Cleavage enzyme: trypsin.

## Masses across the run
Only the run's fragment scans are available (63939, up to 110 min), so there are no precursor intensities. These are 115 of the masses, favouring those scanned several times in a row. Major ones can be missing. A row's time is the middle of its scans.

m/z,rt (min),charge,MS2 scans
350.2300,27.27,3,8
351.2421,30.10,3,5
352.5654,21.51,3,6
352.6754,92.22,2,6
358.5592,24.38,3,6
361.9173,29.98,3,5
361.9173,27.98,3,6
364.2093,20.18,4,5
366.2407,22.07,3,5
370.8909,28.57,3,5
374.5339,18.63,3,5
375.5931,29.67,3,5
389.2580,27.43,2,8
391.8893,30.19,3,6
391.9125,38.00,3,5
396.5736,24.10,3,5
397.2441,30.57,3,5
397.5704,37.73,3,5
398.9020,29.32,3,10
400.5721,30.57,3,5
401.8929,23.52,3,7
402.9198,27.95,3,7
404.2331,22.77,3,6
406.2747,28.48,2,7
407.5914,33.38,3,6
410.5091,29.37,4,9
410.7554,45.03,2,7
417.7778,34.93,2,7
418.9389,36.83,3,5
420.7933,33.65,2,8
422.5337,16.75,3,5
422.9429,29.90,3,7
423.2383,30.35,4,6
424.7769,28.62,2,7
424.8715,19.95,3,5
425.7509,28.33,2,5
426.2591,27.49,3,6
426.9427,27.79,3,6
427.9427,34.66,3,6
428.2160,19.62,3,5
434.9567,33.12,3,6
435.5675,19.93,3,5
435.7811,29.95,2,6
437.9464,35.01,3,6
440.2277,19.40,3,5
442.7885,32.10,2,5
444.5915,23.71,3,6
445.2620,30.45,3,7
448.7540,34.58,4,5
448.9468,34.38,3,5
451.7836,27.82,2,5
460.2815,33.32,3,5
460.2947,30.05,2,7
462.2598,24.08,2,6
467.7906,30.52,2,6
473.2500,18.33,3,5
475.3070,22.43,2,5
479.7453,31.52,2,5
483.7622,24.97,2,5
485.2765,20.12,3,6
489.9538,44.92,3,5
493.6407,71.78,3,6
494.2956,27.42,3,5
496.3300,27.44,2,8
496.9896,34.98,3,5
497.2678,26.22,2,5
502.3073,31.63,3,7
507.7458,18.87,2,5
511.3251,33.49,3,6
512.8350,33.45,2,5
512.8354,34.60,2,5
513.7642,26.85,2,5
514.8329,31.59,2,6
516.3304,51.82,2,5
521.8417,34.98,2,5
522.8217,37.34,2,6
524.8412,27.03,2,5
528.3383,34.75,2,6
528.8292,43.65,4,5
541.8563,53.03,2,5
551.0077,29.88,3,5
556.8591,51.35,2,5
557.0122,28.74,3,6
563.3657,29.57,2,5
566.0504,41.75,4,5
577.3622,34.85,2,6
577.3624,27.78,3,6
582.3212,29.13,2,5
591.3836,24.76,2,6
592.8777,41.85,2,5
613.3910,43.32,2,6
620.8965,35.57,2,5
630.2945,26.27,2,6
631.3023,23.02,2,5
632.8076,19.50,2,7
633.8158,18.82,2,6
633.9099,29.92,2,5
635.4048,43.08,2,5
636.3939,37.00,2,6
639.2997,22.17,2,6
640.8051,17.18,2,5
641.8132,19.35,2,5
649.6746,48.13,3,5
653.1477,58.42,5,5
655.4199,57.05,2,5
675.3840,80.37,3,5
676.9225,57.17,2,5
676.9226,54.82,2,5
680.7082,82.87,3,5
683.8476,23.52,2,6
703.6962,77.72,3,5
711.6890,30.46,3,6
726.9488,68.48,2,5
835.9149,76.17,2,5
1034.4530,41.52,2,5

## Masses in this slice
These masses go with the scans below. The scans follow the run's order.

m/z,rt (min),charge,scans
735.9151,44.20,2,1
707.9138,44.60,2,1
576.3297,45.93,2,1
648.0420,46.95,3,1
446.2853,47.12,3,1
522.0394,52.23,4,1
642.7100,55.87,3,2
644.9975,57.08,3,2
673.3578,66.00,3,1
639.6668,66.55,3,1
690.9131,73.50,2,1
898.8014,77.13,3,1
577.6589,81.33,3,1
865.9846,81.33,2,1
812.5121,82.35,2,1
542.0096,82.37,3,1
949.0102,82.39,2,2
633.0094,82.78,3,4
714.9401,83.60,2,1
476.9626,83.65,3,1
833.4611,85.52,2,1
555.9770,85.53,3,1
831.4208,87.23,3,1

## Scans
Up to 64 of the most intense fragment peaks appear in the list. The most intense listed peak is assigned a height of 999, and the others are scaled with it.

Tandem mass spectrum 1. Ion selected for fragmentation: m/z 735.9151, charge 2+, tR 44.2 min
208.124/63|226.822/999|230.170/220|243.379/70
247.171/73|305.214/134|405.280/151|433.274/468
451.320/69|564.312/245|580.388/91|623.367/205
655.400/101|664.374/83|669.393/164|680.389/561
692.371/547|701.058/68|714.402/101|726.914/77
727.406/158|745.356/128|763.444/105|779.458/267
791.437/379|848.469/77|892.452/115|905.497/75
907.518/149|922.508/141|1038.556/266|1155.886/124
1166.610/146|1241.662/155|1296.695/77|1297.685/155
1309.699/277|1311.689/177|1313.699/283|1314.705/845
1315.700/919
Peptide: [TMTpro]-QMQVGGK[TMTpro]D [secure, 99%]
Annotation:
m/z 305.21: whole tag
m/z 405.28: a_1
m/z 433.27: b_1
m/z 564.31: b_2
m/z 623.37: y_3
m/z 664.37: a_3
m/z 669.39: b_7²⁺
m/z 680.39: y_4
m/z 692.37: b_3
m/z 726.91: precursor-H2O²⁺
m/z 727.41: precursor-NH3²⁺
m/z 763.44: a_4
m/z 779.46: y_5
m/z 791.44: b_4
m/z 848.47: b_5
m/z 907.52: y_6
m/z 1038.56: y_7

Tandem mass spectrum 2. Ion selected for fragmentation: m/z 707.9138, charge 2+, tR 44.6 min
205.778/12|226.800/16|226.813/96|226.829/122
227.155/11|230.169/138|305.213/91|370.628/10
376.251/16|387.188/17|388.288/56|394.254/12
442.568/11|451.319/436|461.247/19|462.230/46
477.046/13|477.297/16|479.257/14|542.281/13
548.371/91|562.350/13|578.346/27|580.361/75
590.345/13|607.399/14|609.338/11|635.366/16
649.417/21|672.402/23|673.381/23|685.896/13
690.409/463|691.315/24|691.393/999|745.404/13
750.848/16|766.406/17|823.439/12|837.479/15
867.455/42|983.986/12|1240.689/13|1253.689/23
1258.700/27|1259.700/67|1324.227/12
Peptide: [TMTpro]-ATTGMTPK[TMTpro] [secure, 99%]
Annotation:
m/z 305.21: whole tag
m/z 376.25: b_1
m/z 451.32: y_1
m/z 477.30: b_2
m/z 548.37: y_2
m/z 578.35: b_3
m/z 635.37: b_4
m/z 649.42: y_3
m/z 766.41: b_5
m/z 837.48: y_5
m/z 867.46: b_6

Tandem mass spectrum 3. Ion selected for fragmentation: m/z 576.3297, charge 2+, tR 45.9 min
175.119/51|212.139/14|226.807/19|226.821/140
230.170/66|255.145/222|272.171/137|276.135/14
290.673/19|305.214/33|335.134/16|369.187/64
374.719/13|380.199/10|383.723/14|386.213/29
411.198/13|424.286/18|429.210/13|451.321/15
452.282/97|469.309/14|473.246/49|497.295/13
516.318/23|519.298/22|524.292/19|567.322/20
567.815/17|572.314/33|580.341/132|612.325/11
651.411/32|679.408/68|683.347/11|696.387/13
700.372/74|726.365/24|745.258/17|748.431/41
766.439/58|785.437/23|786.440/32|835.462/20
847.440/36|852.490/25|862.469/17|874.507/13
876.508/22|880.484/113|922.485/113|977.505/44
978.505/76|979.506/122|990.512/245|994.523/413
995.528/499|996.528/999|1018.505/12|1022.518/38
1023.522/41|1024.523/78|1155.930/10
Peptide: [TMTpro]-FQVSNPR [secure, 99%]
Annotation:
m/z 175.12: y_1
m/z 255.15: y_2-NH3
m/z 272.17: y_2
m/z 305.21: whole tag
m/z 369.19: y_3-NH3
m/z 386.21: y_3
m/z 424.29: a_1
m/z 429.21: internal-QVSN
m/z 452.28: b_1
m/z 473.25: y_4
m/z 567.32: precursor-H2O²⁺
m/z 567.82: precursor-NH3²⁺
m/z 572.31: y_5
m/z 580.34: b_2
m/z 651.41: a_3
m/z 679.41: b_3
m/z 683.35: y_6-NH3
m/z 700.37: y_6
m/z 748.43: b_4-H2O
m/z 766.44: b_4
m/z 852.49: a_5
m/z 862.47: b_5-H2O
m/z 880.48: b_5

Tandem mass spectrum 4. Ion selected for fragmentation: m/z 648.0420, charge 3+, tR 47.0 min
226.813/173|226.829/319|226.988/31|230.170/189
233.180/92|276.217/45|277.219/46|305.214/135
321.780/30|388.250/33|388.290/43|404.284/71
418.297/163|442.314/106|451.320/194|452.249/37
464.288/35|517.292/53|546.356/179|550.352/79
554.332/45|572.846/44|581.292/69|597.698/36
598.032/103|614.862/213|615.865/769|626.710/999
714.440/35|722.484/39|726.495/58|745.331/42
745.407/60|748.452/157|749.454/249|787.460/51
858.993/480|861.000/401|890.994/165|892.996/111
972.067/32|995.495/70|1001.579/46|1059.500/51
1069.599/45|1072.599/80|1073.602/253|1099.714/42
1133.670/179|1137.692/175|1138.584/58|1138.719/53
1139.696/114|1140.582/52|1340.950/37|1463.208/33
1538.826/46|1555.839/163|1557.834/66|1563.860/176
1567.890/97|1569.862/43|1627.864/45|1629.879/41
Peptide: [TMTpro]-M[Oxidation]EYVTDK[TMTpro]K[TMTpro] [probable, 90%]
Annotation:
m/z 305.21: whole tag
m/z 442.31: y_2²⁺
m/z 451.32: y_1
m/z 452.25: b_1
m/z 517.29: b_2-CH4SO
m/z 550.35: y_4²⁺
m/z 581.29: b_2
m/z 626.71: precursor-CH4SO³⁺
m/z 995.50: b_6-CH4SO
m/z 1059.50: b_6

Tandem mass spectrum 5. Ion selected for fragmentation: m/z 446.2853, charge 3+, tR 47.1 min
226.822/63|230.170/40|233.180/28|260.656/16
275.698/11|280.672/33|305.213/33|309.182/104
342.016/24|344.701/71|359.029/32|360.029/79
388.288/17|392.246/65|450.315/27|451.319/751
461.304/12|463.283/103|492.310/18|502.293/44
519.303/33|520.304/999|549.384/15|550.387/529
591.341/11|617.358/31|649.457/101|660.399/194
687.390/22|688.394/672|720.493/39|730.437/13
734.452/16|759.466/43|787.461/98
Peptide: [TMTpro]-SAGPAVVK[TMTpro] [secure, 99%]
Annotation:
m/z 275.70: y_2²⁺
m/z 305.21: whole tag
m/z 392.25: b_1
m/z 451.32: y_1
m/z 463.28: b_2
m/z 492.31: a_3
m/z 502.29: b_3-H2O
m/z 520.30: b_3
m/z 550.39: y_2
m/z 617.36: b_4
m/z 649.46: y_3
m/z 660.40: a_5
m/z 688.39: b_5
m/z 720.49: y_4
m/z 759.47: a_6
m/z 787.46: b_6

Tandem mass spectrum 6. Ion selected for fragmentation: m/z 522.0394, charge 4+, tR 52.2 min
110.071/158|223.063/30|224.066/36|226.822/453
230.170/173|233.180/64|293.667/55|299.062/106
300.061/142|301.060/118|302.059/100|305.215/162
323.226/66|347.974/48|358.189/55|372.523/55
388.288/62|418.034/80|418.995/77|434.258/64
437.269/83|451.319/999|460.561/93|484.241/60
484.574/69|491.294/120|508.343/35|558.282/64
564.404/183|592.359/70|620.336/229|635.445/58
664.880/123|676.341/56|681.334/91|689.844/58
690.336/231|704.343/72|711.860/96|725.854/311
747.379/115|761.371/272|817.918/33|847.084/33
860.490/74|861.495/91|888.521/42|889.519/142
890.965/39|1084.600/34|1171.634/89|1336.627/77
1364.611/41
Peptide: [TMTpro]-WEHSDRYTAAIK[TMTpro] [secure, 99%]
Annotation:
m/z 110.07: imm(H)
m/z 305.22: whole tag
m/z 372.52: b_6³⁺
m/z 451.32: y_1
m/z 460.56: b_8³⁺
m/z 484.24: b_9³⁺
m/z 484.57: b_9³⁺ isotope
m/z 491.29: b_1
m/z 558.28: b_6²⁺
m/z 564.40: y_2
m/z 620.34: b_2
m/z 635.45: y_3
m/z 664.88: y_9²⁺
m/z 681.33: b_8-H2O²⁺
m/z 690.34: b_8²⁺
m/z 725.85: b_9²⁺
m/z 761.37: b_10²⁺
m/z 817.92: b_11²⁺

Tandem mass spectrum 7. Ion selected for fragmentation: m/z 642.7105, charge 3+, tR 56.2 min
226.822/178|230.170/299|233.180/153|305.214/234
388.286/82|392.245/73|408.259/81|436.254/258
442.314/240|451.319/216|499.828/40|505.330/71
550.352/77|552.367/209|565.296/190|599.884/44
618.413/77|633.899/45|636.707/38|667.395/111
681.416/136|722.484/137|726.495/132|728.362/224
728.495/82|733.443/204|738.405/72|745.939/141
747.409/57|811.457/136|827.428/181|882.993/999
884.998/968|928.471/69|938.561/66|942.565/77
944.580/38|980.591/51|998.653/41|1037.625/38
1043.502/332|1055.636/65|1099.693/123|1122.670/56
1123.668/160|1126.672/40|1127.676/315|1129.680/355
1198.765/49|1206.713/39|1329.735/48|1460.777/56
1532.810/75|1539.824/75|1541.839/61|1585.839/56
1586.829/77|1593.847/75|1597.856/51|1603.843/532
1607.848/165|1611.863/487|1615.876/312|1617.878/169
Relative to scan 4, the neutral mass is about 15.99 Da lighter. Recurring here: that scan's y_1, y_2²⁺ and y_4²⁺. Moved by the same mass: that scan's b_1 to 436.25, b_2 to 565.30, b_6 to 1043.50.
Peptide: [TMTpro]-MEYVTDK[TMTpro]K[TMTpro] [secure, 99%]
Annotation:
m/z 305.21: whole tag
m/z 408.26: a_1
m/z 436.25: b_1
m/z 442.31: y_2²⁺
m/z 451.32: y_1
m/z 499.83: y_3²⁺
m/z 550.35: y_4²⁺
m/z 565.30: b_2
m/z 599.88: y_5²⁺
m/z 636.71: precursor-H2O³⁺
m/z 681.42: y_6²⁺
m/z 728.36: b_3
m/z 738.41: b_7²⁺
m/z 745.94: y_7²⁺
m/z 827.43: b_4
m/z 928.47: b_5
m/z 998.65: y_3
m/z 1043.50: b_6
m/z 1099.69: y_4
m/z 1198.77: y_5

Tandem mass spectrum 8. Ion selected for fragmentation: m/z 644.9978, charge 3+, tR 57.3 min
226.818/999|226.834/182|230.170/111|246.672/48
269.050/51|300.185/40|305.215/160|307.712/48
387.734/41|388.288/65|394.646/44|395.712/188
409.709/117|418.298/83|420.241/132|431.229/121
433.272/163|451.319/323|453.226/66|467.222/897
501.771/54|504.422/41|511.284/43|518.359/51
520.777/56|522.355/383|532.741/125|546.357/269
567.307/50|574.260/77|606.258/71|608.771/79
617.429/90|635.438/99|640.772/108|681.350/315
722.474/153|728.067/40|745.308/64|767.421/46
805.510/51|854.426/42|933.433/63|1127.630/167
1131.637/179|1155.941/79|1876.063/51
Peptide: [TMTpro]-DFGGHDMM[Oxidation]SLAK[TMTpro] [probable, 95%]
Annotation:
m/z 305.22: whole tag
m/z 409.71: b_5²⁺
m/z 420.24: b_1
m/z 451.32: y_1
m/z 467.22: b_6²⁺
m/z 522.36: y_2
m/z 532.74: b_7²⁺
m/z 567.31: b_2
m/z 606.26: b_8²⁺
m/z 617.43: y_3-H2O
m/z 635.44: y_3
m/z 640.77: b_9-H2O²⁺
m/z 681.35: b_4
m/z 722.47: y_4
m/z 805.51: y_5-CH4SO
m/z 933.43: b_6

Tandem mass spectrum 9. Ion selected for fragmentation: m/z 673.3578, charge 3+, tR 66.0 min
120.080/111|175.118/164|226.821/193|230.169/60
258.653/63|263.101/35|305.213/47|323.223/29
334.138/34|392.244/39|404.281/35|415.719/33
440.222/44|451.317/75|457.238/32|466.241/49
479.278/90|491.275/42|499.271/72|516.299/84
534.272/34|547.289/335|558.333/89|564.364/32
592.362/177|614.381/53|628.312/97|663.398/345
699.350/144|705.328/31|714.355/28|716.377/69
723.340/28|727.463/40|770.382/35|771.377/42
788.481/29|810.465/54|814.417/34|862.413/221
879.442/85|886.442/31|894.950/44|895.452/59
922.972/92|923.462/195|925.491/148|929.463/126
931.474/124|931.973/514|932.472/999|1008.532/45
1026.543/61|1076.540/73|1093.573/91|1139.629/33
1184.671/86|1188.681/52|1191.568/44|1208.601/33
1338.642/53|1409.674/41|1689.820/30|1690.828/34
Peptide: [TMTpro]-SSLAFDTLYAEGQRR [secure, 99%]
Annotation:
m/z 120.08: imm(F)
m/z 175.12: y_1
m/z 258.65: y_4²⁺
m/z 263.10: internal-FD
m/z 305.21: whole tag
m/z 334.14: internal-AFD
m/z 392.24: b_1
m/z 440.22: y_7²⁺
m/z 479.28: b_2
m/z 499.27: y_4-NH3
m/z 516.30: y_4
m/z 547.29: y_9²⁺
m/z 564.36: a_3
m/z 592.36: b_3
m/z 628.31: y_5-NH3
m/z 663.40: b_4
m/z 699.35: y_6-NH3
m/z 716.38: y_6
m/z 810.47: b_5
m/z 862.41: y_7-NH3
m/z 879.44: y_7
m/z 925.49: b_6
m/z 1008.53: b_7-H2O
m/z 1026.54: b_7
m/z 1076.54: y_9-NH3
m/z 1093.57: y_9
m/z 1139.63: b_8
m/z 1191.57: y_10-NH3
m/z 1208.60: y_10
m/z 1338.64: y_11-NH3
m/z 1409.67: y_12-NH3

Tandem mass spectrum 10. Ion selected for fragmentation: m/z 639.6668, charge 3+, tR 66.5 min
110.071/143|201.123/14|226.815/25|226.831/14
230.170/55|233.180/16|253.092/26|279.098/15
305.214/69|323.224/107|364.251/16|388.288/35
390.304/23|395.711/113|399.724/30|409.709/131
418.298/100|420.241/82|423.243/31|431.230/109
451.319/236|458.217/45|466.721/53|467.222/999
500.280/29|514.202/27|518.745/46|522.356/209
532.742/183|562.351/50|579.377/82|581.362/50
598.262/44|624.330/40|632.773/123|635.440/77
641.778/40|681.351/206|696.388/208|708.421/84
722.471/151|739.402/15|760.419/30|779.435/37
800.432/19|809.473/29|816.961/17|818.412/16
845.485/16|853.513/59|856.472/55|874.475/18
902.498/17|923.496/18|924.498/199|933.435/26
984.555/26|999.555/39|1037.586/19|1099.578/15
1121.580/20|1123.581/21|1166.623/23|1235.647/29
Compared with scan 8, this peptide measures about 15.99 Da lighter. Shared peaks include scan 8's b_5²⁺, b_6, b_6²⁺, b_7²⁺, y_1, y_2, y_3 and y_4. Shifted by that mass, divided by the ion's charge: that scan's b_8²⁺ to 598.26.
Peptide: [TMTpro]-DFGGHDMMSLAK[TMTpro] [secure, 99%]
Annotation:
m/z 110.07: imm(H)
m/z 201.12: internal-SL
m/z 253.09: internal-HD
m/z 305.21: whole tag
m/z 409.71: b_5²⁺
m/z 420.24: b_1
m/z 451.32: y_1
m/z 458.22: b_6-H2O²⁺
m/z 467.22: b_6²⁺
m/z 522.36: y_2
m/z 532.74: b_7²⁺
m/z 598.26: b_8²⁺
m/z 624.33: b_3
m/z 632.77: b_9-H2O²⁺
m/z 635.44: y_3
m/z 641.78: b_9²⁺
m/z 681.35: b_4
m/z 722.47: y_4
m/z 818.41: b_5
m/z 853.51: y_5
m/z 933.44: b_6
m/z 984.56: y_6
m/z 1099.58: y_7

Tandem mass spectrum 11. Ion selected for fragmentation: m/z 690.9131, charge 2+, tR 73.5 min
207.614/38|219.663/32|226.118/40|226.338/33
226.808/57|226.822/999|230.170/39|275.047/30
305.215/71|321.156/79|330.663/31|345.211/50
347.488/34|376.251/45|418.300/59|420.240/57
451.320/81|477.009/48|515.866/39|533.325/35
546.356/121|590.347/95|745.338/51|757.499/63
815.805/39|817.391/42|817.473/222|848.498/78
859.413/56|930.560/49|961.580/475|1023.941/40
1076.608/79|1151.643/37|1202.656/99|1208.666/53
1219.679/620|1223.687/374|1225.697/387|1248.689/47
Peptide: [TMTpro]-DLGVQLIYR [secure, 98%]
Annotation:
m/z 305.22: whole tag
m/z 321.16: y_2-NH3
m/z 420.24: b_1
m/z 533.33: b_2
m/z 590.35: b_3
m/z 817.47: b_5
m/z 848.50: y_7
m/z 930.56: b_6
m/z 961.58: y_8

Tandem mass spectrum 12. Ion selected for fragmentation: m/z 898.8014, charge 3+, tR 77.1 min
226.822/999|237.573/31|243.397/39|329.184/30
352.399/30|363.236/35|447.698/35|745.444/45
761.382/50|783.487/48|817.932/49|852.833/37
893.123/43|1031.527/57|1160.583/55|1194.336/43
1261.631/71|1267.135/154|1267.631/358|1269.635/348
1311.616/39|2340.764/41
Peptide: none found

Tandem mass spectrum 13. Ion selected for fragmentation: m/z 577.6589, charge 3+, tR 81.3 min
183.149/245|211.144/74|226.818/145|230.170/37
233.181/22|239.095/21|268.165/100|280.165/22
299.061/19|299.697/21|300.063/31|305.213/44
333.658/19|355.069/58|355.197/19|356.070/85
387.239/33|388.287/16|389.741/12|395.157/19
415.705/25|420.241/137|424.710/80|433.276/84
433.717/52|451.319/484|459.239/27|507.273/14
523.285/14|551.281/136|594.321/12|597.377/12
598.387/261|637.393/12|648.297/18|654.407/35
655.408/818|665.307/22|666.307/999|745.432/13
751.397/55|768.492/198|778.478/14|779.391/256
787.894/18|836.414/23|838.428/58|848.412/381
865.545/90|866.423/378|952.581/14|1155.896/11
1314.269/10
Peptide: [TMTpro]-DMDISPLGFK[TMTpro] [secure, 99%]
Annotation:
m/z 183.15: internal-PL-CO
m/z 211.14: internal-PL
m/z 268.17: internal-PLG
m/z 299.70: y_2²⁺
m/z 305.21: whole tag
m/z 355.20: internal-SPLG
m/z 420.24: b_1
m/z 433.28: y_5²⁺
m/z 451.32: y_1
m/z 523.29: a_2
m/z 551.28: b_2
m/z 598.39: y_2
m/z 648.30: b_3-H2O
m/z 655.41: y_3
m/z 666.31: b_3
m/z 751.40: a_4
m/z 768.49: y_4
m/z 779.39: b_4
m/z 838.43: a_5
m/z 848.41: b_5-H2O
m/z 865.55: y_5
m/z 866.42: b_5
m/z 952.58: y_6

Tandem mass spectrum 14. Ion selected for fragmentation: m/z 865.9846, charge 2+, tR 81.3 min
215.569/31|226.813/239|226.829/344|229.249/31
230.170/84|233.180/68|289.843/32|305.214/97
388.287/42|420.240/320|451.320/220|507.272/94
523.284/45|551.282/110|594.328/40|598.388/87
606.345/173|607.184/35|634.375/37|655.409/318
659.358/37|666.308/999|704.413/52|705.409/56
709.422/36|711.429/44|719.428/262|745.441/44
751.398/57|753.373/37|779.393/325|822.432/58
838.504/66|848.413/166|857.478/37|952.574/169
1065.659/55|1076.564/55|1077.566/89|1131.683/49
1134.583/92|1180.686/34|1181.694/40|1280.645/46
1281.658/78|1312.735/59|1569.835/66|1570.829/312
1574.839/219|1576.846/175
The same neutral mass as scan 13, at another charge and at about the same time. Recurring here: scan 13's b_1, b_2, b_3, b_4, y_1, y_2, y_3 and y_6.
Peptide: [TMTpro]-DMDISPLGFK[TMTpro] [secure, 99%]
Annotation:
m/z 305.21: whole tag
m/z 420.24: b_1
m/z 451.32: y_1
m/z 523.28: a_2
m/z 551.28: b_2
m/z 598.39: y_2
m/z 655.41: y_3
m/z 666.31: b_3
m/z 751.40: a_4
m/z 779.39: b_4
m/z 848.41: b_5-H2O
m/z 857.48: precursor-NH3²⁺
m/z 952.57: y_6
m/z 1065.66: y_7
m/z 1076.56: b_7
m/z 1180.69: y_8
m/z 1181.69: y_8 isotope
m/z 1280.65: b_9

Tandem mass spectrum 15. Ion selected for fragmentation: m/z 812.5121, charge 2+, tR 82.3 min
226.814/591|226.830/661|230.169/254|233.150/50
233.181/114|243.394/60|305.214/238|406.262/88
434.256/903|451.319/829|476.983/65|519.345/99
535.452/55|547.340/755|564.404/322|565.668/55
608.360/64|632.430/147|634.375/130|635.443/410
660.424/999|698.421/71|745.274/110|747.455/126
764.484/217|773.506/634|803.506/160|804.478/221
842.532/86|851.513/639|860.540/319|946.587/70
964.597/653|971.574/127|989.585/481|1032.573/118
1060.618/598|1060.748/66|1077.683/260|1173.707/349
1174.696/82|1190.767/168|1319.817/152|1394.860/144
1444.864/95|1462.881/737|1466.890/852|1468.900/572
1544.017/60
Peptide: [TMTpro]-ELILSEALK[TMTpro] [secure, 99%]
Annotation:
m/z 305.21: whole tag
m/z 406.26: a_1
m/z 434.26: b_1
m/z 451.32: y_1
m/z 519.35: a_2
m/z 547.34: b_2
m/z 564.40: y_2
m/z 632.43: a_3
m/z 635.44: y_3
m/z 660.42: b_3
m/z 747.46: y_4-NH3
m/z 764.48: y_4
m/z 773.51: b_4
m/z 803.51: precursor-H2O²⁺
m/z 842.53: b_5-H2O
m/z 851.51: y_5
m/z 860.54: b_5
m/z 946.59: y_6-H2O
m/z 964.60: y_6
m/z 971.57: b_6-H2O
m/z 989.59: b_6
m/z 1060.62: b_7
m/z 1077.68: y_7
m/z 1173.71: b_8
m/z 1190.77: y_8

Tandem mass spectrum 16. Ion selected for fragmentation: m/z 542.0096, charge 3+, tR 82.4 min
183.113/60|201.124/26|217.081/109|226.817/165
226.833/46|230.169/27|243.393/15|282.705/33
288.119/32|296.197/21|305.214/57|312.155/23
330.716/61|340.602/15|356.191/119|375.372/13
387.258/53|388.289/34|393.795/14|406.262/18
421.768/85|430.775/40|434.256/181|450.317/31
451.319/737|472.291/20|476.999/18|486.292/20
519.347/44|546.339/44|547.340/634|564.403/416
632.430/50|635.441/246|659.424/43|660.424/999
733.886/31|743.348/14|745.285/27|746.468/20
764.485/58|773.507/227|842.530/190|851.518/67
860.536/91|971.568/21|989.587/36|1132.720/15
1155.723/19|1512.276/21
Same neutral mass as scan 15, in a different charge state and at about the same time. Recurring here: that scan's b_4, b_5, b_6, y_1, y_2, y_3, y_4 and y_5.
Peptide: [TMTpro]-ELILSEALK[TMTpro] [secure, 99%]
Annotation:
m/z 183.11: internal-LS-H2O
m/z 201.12: internal-LS
m/z 217.08: internal-SE
m/z 282.71: y_2²⁺
m/z 288.12: internal-SEA
m/z 305.21: whole tag
m/z 406.26: a_1
m/z 434.26: b_1
m/z 451.32: y_1
m/z 519.35: a_2
m/z 547.34: b_2
m/z 564.40: y_2
m/z 632.43: a_3
m/z 635.44: y_3
m/z 660.42: b_3
m/z 746.47: y_4-H2O
m/z 764.49: y_4
m/z 773.51: b_4
m/z 842.53: b_5-H2O
m/z 851.52: y_5
m/z 860.54: b_5
m/z 971.57: b_6-H2O
m/z 989.59: b_6

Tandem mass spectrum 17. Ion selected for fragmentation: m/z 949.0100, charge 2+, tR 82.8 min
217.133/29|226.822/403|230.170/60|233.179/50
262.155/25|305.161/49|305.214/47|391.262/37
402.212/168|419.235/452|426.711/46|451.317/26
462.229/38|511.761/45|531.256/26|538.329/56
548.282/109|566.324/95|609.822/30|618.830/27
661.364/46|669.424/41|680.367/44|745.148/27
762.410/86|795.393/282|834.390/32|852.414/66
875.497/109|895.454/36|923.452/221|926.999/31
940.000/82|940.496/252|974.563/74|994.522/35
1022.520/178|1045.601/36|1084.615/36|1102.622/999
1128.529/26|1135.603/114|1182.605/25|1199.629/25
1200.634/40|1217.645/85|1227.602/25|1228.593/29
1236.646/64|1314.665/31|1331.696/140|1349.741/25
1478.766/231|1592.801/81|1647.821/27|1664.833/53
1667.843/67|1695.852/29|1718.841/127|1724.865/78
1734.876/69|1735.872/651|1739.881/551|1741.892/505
Peptide: [TMTpro]-NFNDGAVLTIEPFR [secure, 99%]
Annotation:
m/z 305.16: y_2-NH3
m/z 305.21: whole tag
m/z 391.26: a_1
m/z 402.21: y_3-NH3
m/z 419.24: y_3
m/z 531.26: y_4-NH3
m/z 538.33: a_2
m/z 548.28: y_4
m/z 566.32: b_2
m/z 661.36: y_5
m/z 680.37: b_3
m/z 762.41: y_6
m/z 795.39: b_4
m/z 852.41: b_5
m/z 875.50: y_7
m/z 895.45: a_6
m/z 923.45: b_6
m/z 940.00: precursor-H2O²⁺
m/z 940.50: precursor-NH3²⁺
m/z 974.56: y_8
m/z 994.52: a_7
m/z 1022.52: b_7
m/z 1045.60: y_9
m/z 1084.62: y_10-H2O
m/z 1102.62: y_10
m/z 1135.60: b_8
m/z 1199.63: y_11-H2O
m/z 1217.65: y_11
m/z 1236.65: b_9
m/z 1314.67: y_12-NH3
m/z 1331.70: y_12
m/z 1349.74: b_10
m/z 1478.77: b_11

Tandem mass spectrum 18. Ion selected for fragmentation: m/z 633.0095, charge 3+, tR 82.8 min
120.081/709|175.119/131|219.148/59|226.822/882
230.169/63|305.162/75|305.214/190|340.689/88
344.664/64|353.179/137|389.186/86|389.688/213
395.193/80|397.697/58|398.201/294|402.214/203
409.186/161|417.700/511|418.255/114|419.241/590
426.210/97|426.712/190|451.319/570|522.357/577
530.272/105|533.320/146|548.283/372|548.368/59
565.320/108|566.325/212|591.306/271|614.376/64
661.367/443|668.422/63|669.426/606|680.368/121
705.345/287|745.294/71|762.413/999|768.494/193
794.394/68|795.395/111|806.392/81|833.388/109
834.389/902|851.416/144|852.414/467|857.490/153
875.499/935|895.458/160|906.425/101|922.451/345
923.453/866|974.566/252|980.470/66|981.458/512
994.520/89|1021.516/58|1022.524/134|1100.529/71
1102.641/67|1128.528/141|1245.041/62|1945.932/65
Same neutral mass as scan 17, at another charge and at about the same time. The peaks in common include that scan's b_6, b_7, y_3, y_4, y_5, y_6, y_7 and y_8.
Peptide: [TMTpro]-NFNDGAVLTIEPFR [secure, 99%]
Annotation:
m/z 120.08: imm(F)
m/z 175.12: y_1
m/z 305.16: y_2-NH3
m/z 305.21: whole tag
m/z 402.21: y_3-NH3
m/z 419.24: y_3
m/z 530.27: y_4-H2O
m/z 548.28: y_4
m/z 566.33: b_2
m/z 661.37: y_5
m/z 680.37: b_3
m/z 762.41: y_6
m/z 795.40: b_4
m/z 852.41: b_5
m/z 857.49: y_7-H2O
m/z 875.50: y_7
m/z 895.46: a_6
m/z 906.43: b_6-NH3
m/z 923.45: b_6
m/z 974.57: y_8
m/z 1022.52: b_7

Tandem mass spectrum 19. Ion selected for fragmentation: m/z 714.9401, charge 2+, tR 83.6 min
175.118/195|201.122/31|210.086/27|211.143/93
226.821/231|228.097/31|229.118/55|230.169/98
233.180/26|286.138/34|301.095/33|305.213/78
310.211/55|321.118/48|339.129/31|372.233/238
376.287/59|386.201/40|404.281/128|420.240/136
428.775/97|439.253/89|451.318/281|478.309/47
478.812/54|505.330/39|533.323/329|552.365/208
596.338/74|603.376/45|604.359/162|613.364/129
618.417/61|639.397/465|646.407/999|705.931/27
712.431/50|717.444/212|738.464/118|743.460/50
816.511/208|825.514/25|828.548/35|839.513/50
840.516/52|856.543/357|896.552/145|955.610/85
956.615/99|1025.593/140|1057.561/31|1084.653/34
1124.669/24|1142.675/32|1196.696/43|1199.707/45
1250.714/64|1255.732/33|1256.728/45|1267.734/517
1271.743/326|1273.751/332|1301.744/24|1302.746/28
Peptide: [TMTpro]-VEAIVPILDR [secure, 99%]
Annotation:
m/z 175.12: y_1
m/z 305.21: whole tag
m/z 310.21: internal-IVP
m/z 376.29: a_1
m/z 386.20: y_3-NH3
m/z 404.28: b_1
m/z 439.25: internal-PILD
m/z 505.33: a_2
m/z 533.32: b_2
m/z 596.34: y_5-NH3
m/z 604.36: b_3
m/z 613.36: y_5
m/z 705.93: precursor-H2O²⁺
m/z 712.43: y_6
m/z 717.44: b_4
m/z 816.51: b_5
m/z 825.51: y_7
m/z 896.55: y_8
m/z 1025.59: y_9

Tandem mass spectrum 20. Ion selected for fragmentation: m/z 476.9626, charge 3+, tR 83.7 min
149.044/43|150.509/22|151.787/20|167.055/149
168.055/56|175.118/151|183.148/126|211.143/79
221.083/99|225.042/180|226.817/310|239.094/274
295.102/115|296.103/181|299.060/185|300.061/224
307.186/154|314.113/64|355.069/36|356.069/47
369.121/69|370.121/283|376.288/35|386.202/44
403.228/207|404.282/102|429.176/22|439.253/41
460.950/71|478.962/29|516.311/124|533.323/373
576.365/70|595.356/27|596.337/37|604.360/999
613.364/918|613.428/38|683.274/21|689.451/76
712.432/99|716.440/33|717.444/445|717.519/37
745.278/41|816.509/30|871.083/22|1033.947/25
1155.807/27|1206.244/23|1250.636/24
Same neutral mass as scan 19, in a different charge state and at about the same time. Recurring here: that scan's b_1, b_2, b_3, b_4, b_5, y_1, y_5 and y_6.
Peptide: [TMTpro]-VEAIVPILDR [secure, 99%]
Annotation:
m/z 175.12: y_1
m/z 183.15: internal-PI-CO
m/z 211.14: internal-PI
m/z 307.19: y_5²⁺
m/z 376.29: a_1
m/z 386.20: y_3-NH3
m/z 403.23: y_3
m/z 404.28: b_1
m/z 439.25: internal-PILD
m/z 516.31: y_4
m/z 533.32: b_2
m/z 576.37: a_3
m/z 595.36: y_5-H2O
m/z 596.34: y_5-NH3
m/z 604.36: b_3
m/z 613.36: y_5
m/z 689.45: a_4
m/z 712.43: y_6
m/z 717.44: b_4
m/z 816.51: b_5

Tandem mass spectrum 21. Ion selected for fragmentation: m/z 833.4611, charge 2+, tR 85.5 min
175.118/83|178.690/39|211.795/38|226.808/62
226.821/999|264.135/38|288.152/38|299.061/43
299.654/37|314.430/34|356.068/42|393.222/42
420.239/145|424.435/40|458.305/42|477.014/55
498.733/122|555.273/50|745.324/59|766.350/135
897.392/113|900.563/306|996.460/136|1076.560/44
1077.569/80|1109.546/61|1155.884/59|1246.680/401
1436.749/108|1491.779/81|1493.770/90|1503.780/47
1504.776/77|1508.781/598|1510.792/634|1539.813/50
Peptide: [TMTpro]-DSGSDMVLVGLLR [secure, 99%]
Annotation:
m/z 175.12: y_1
m/z 420.24: b_1
m/z 458.31: y_4
m/z 766.35: b_5
m/z 897.39: b_6
m/z 900.56: y_8
m/z 996.46: b_7
m/z 1109.55: b_8
m/z 1246.68: y_12
m/z 1491.78: b_12

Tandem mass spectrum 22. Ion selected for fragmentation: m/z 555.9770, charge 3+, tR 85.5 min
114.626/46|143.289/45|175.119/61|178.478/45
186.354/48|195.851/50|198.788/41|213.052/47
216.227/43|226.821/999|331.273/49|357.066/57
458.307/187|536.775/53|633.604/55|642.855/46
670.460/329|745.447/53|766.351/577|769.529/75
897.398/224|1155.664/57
The same neutral mass as scan 21, in a different charge state and at about the same time. The peaks in common include that scan's b_5, b_6, y_1 and y_4.
Peptide: [TMTpro]-DSGSDMVLVGLLR [probable, 90%]
Annotation:
m/z 175.12: y_1
m/z 458.31: y_4
m/z 670.46: y_6
m/z 766.35: b_5
m/z 769.53: y_7
m/z 897.40: b_6

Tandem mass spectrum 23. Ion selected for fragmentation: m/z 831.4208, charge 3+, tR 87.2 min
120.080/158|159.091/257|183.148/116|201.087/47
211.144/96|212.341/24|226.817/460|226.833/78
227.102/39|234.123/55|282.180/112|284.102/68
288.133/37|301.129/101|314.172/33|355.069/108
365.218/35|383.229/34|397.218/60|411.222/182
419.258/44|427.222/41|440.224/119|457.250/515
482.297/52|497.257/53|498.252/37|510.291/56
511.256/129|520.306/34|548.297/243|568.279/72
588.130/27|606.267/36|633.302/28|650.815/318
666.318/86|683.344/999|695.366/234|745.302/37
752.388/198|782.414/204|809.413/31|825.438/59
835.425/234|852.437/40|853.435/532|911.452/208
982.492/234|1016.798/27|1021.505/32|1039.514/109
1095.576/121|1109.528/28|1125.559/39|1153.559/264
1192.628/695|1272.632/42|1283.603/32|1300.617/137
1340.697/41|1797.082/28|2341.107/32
Peptide: [TMTpro]-NEFGTWNFPLAEVPEPGGAR [secure, 99%]
Annotation:
m/z 120.08: imm(F)
m/z 159.09: imm(W)
m/z 183.15: internal-PL-CO
m/z 201.09: internal-AE
m/z 211.14: internal-PL
m/z 227.10: internal-PE
m/z 282.18: internal-PLA
m/z 288.13: internal-TW
m/z 301.13: internal-WN
m/z 314.17: internal-LAE
m/z 411.22: internal-PLAE
m/z 419.26: b_1
m/z 440.22: y_5-NH3
m/z 457.25: y_5
m/z 510.29: internal-PLAEV
m/z 520.31: a_2
m/z 548.30: b_2
m/z 568.28: y_6-H2O
m/z 666.32: y_7-NH3
m/z 683.34: y_7
m/z 695.37: b_3
m/z 752.39: b_4
m/z 782.41: y_8
m/z 825.44: a_5
m/z 835.43: b_5-H2O
m/z 853.44: b_5
m/z 911.45: y_9
m/z 982.49: y_10
m/z 1021.51: b_6-H2O
m/z 1039.51: b_6
m/z 1095.58: y_11
m/z 1125.56: a_7
m/z 1153.56: b_7
m/z 1192.63: y_12
m/z 1272.63: a_8
m/z 1283.60: b_8-NH3
m/z 1300.62: b_8

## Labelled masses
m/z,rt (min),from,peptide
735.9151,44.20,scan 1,[TMTpro]-QMQVGGK[TMTpro]D
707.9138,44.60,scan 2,[TMTpro]-ATTGMTPK[TMTpro]
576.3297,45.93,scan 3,[TMTpro]-FQVSNPR
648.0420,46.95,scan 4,[TMTpro]-M[Oxidation]EYVTDK[TMTpro]K[TMTpro]
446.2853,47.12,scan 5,[TMTpro]-SAGPAVVK[TMTpro]
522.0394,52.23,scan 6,[TMTpro]-WEHSDRYTAAIK[TMTpro]
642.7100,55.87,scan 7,[TMTpro]-MEYVTDK[TMTpro]K[TMTpro]
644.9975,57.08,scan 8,[TMTpro]-DFGGHDMM[Oxidation]SLAK[TMTpro]
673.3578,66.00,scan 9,[TMTpro]-SSLAFDTLYAEGQRR
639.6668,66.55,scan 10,[TMTpro]-DFGGHDMMSLAK[TMTpro]
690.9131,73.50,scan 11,[TMTpro]-DLGVQLIYR
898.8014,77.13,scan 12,unknown
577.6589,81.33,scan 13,[TMTpro]-DMDISPLGFK[TMTpro]
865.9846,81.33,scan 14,[TMTpro]-DMDISPLGFK[TMTpro]
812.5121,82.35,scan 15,[TMTpro]-ELILSEALK[TMTpro]
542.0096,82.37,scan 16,[TMTpro]-ELILSEALK[TMTpro]
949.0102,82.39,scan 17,[TMTpro]-NFNDGAVLTIEPFR
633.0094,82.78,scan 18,[TMTpro]-NFNDGAVLTIEPFR
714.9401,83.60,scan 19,[TMTpro]-VEAIVPILDR
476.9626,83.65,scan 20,[TMTpro]-VEAIVPILDR
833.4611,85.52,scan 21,[TMTpro]-DSGSDMVLVGLLR
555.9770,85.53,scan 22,[TMTpro]-DSGSDMVLVGLLR
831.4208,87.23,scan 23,[TMTpro]-NEFGTWNFPLAEVPEPGGAR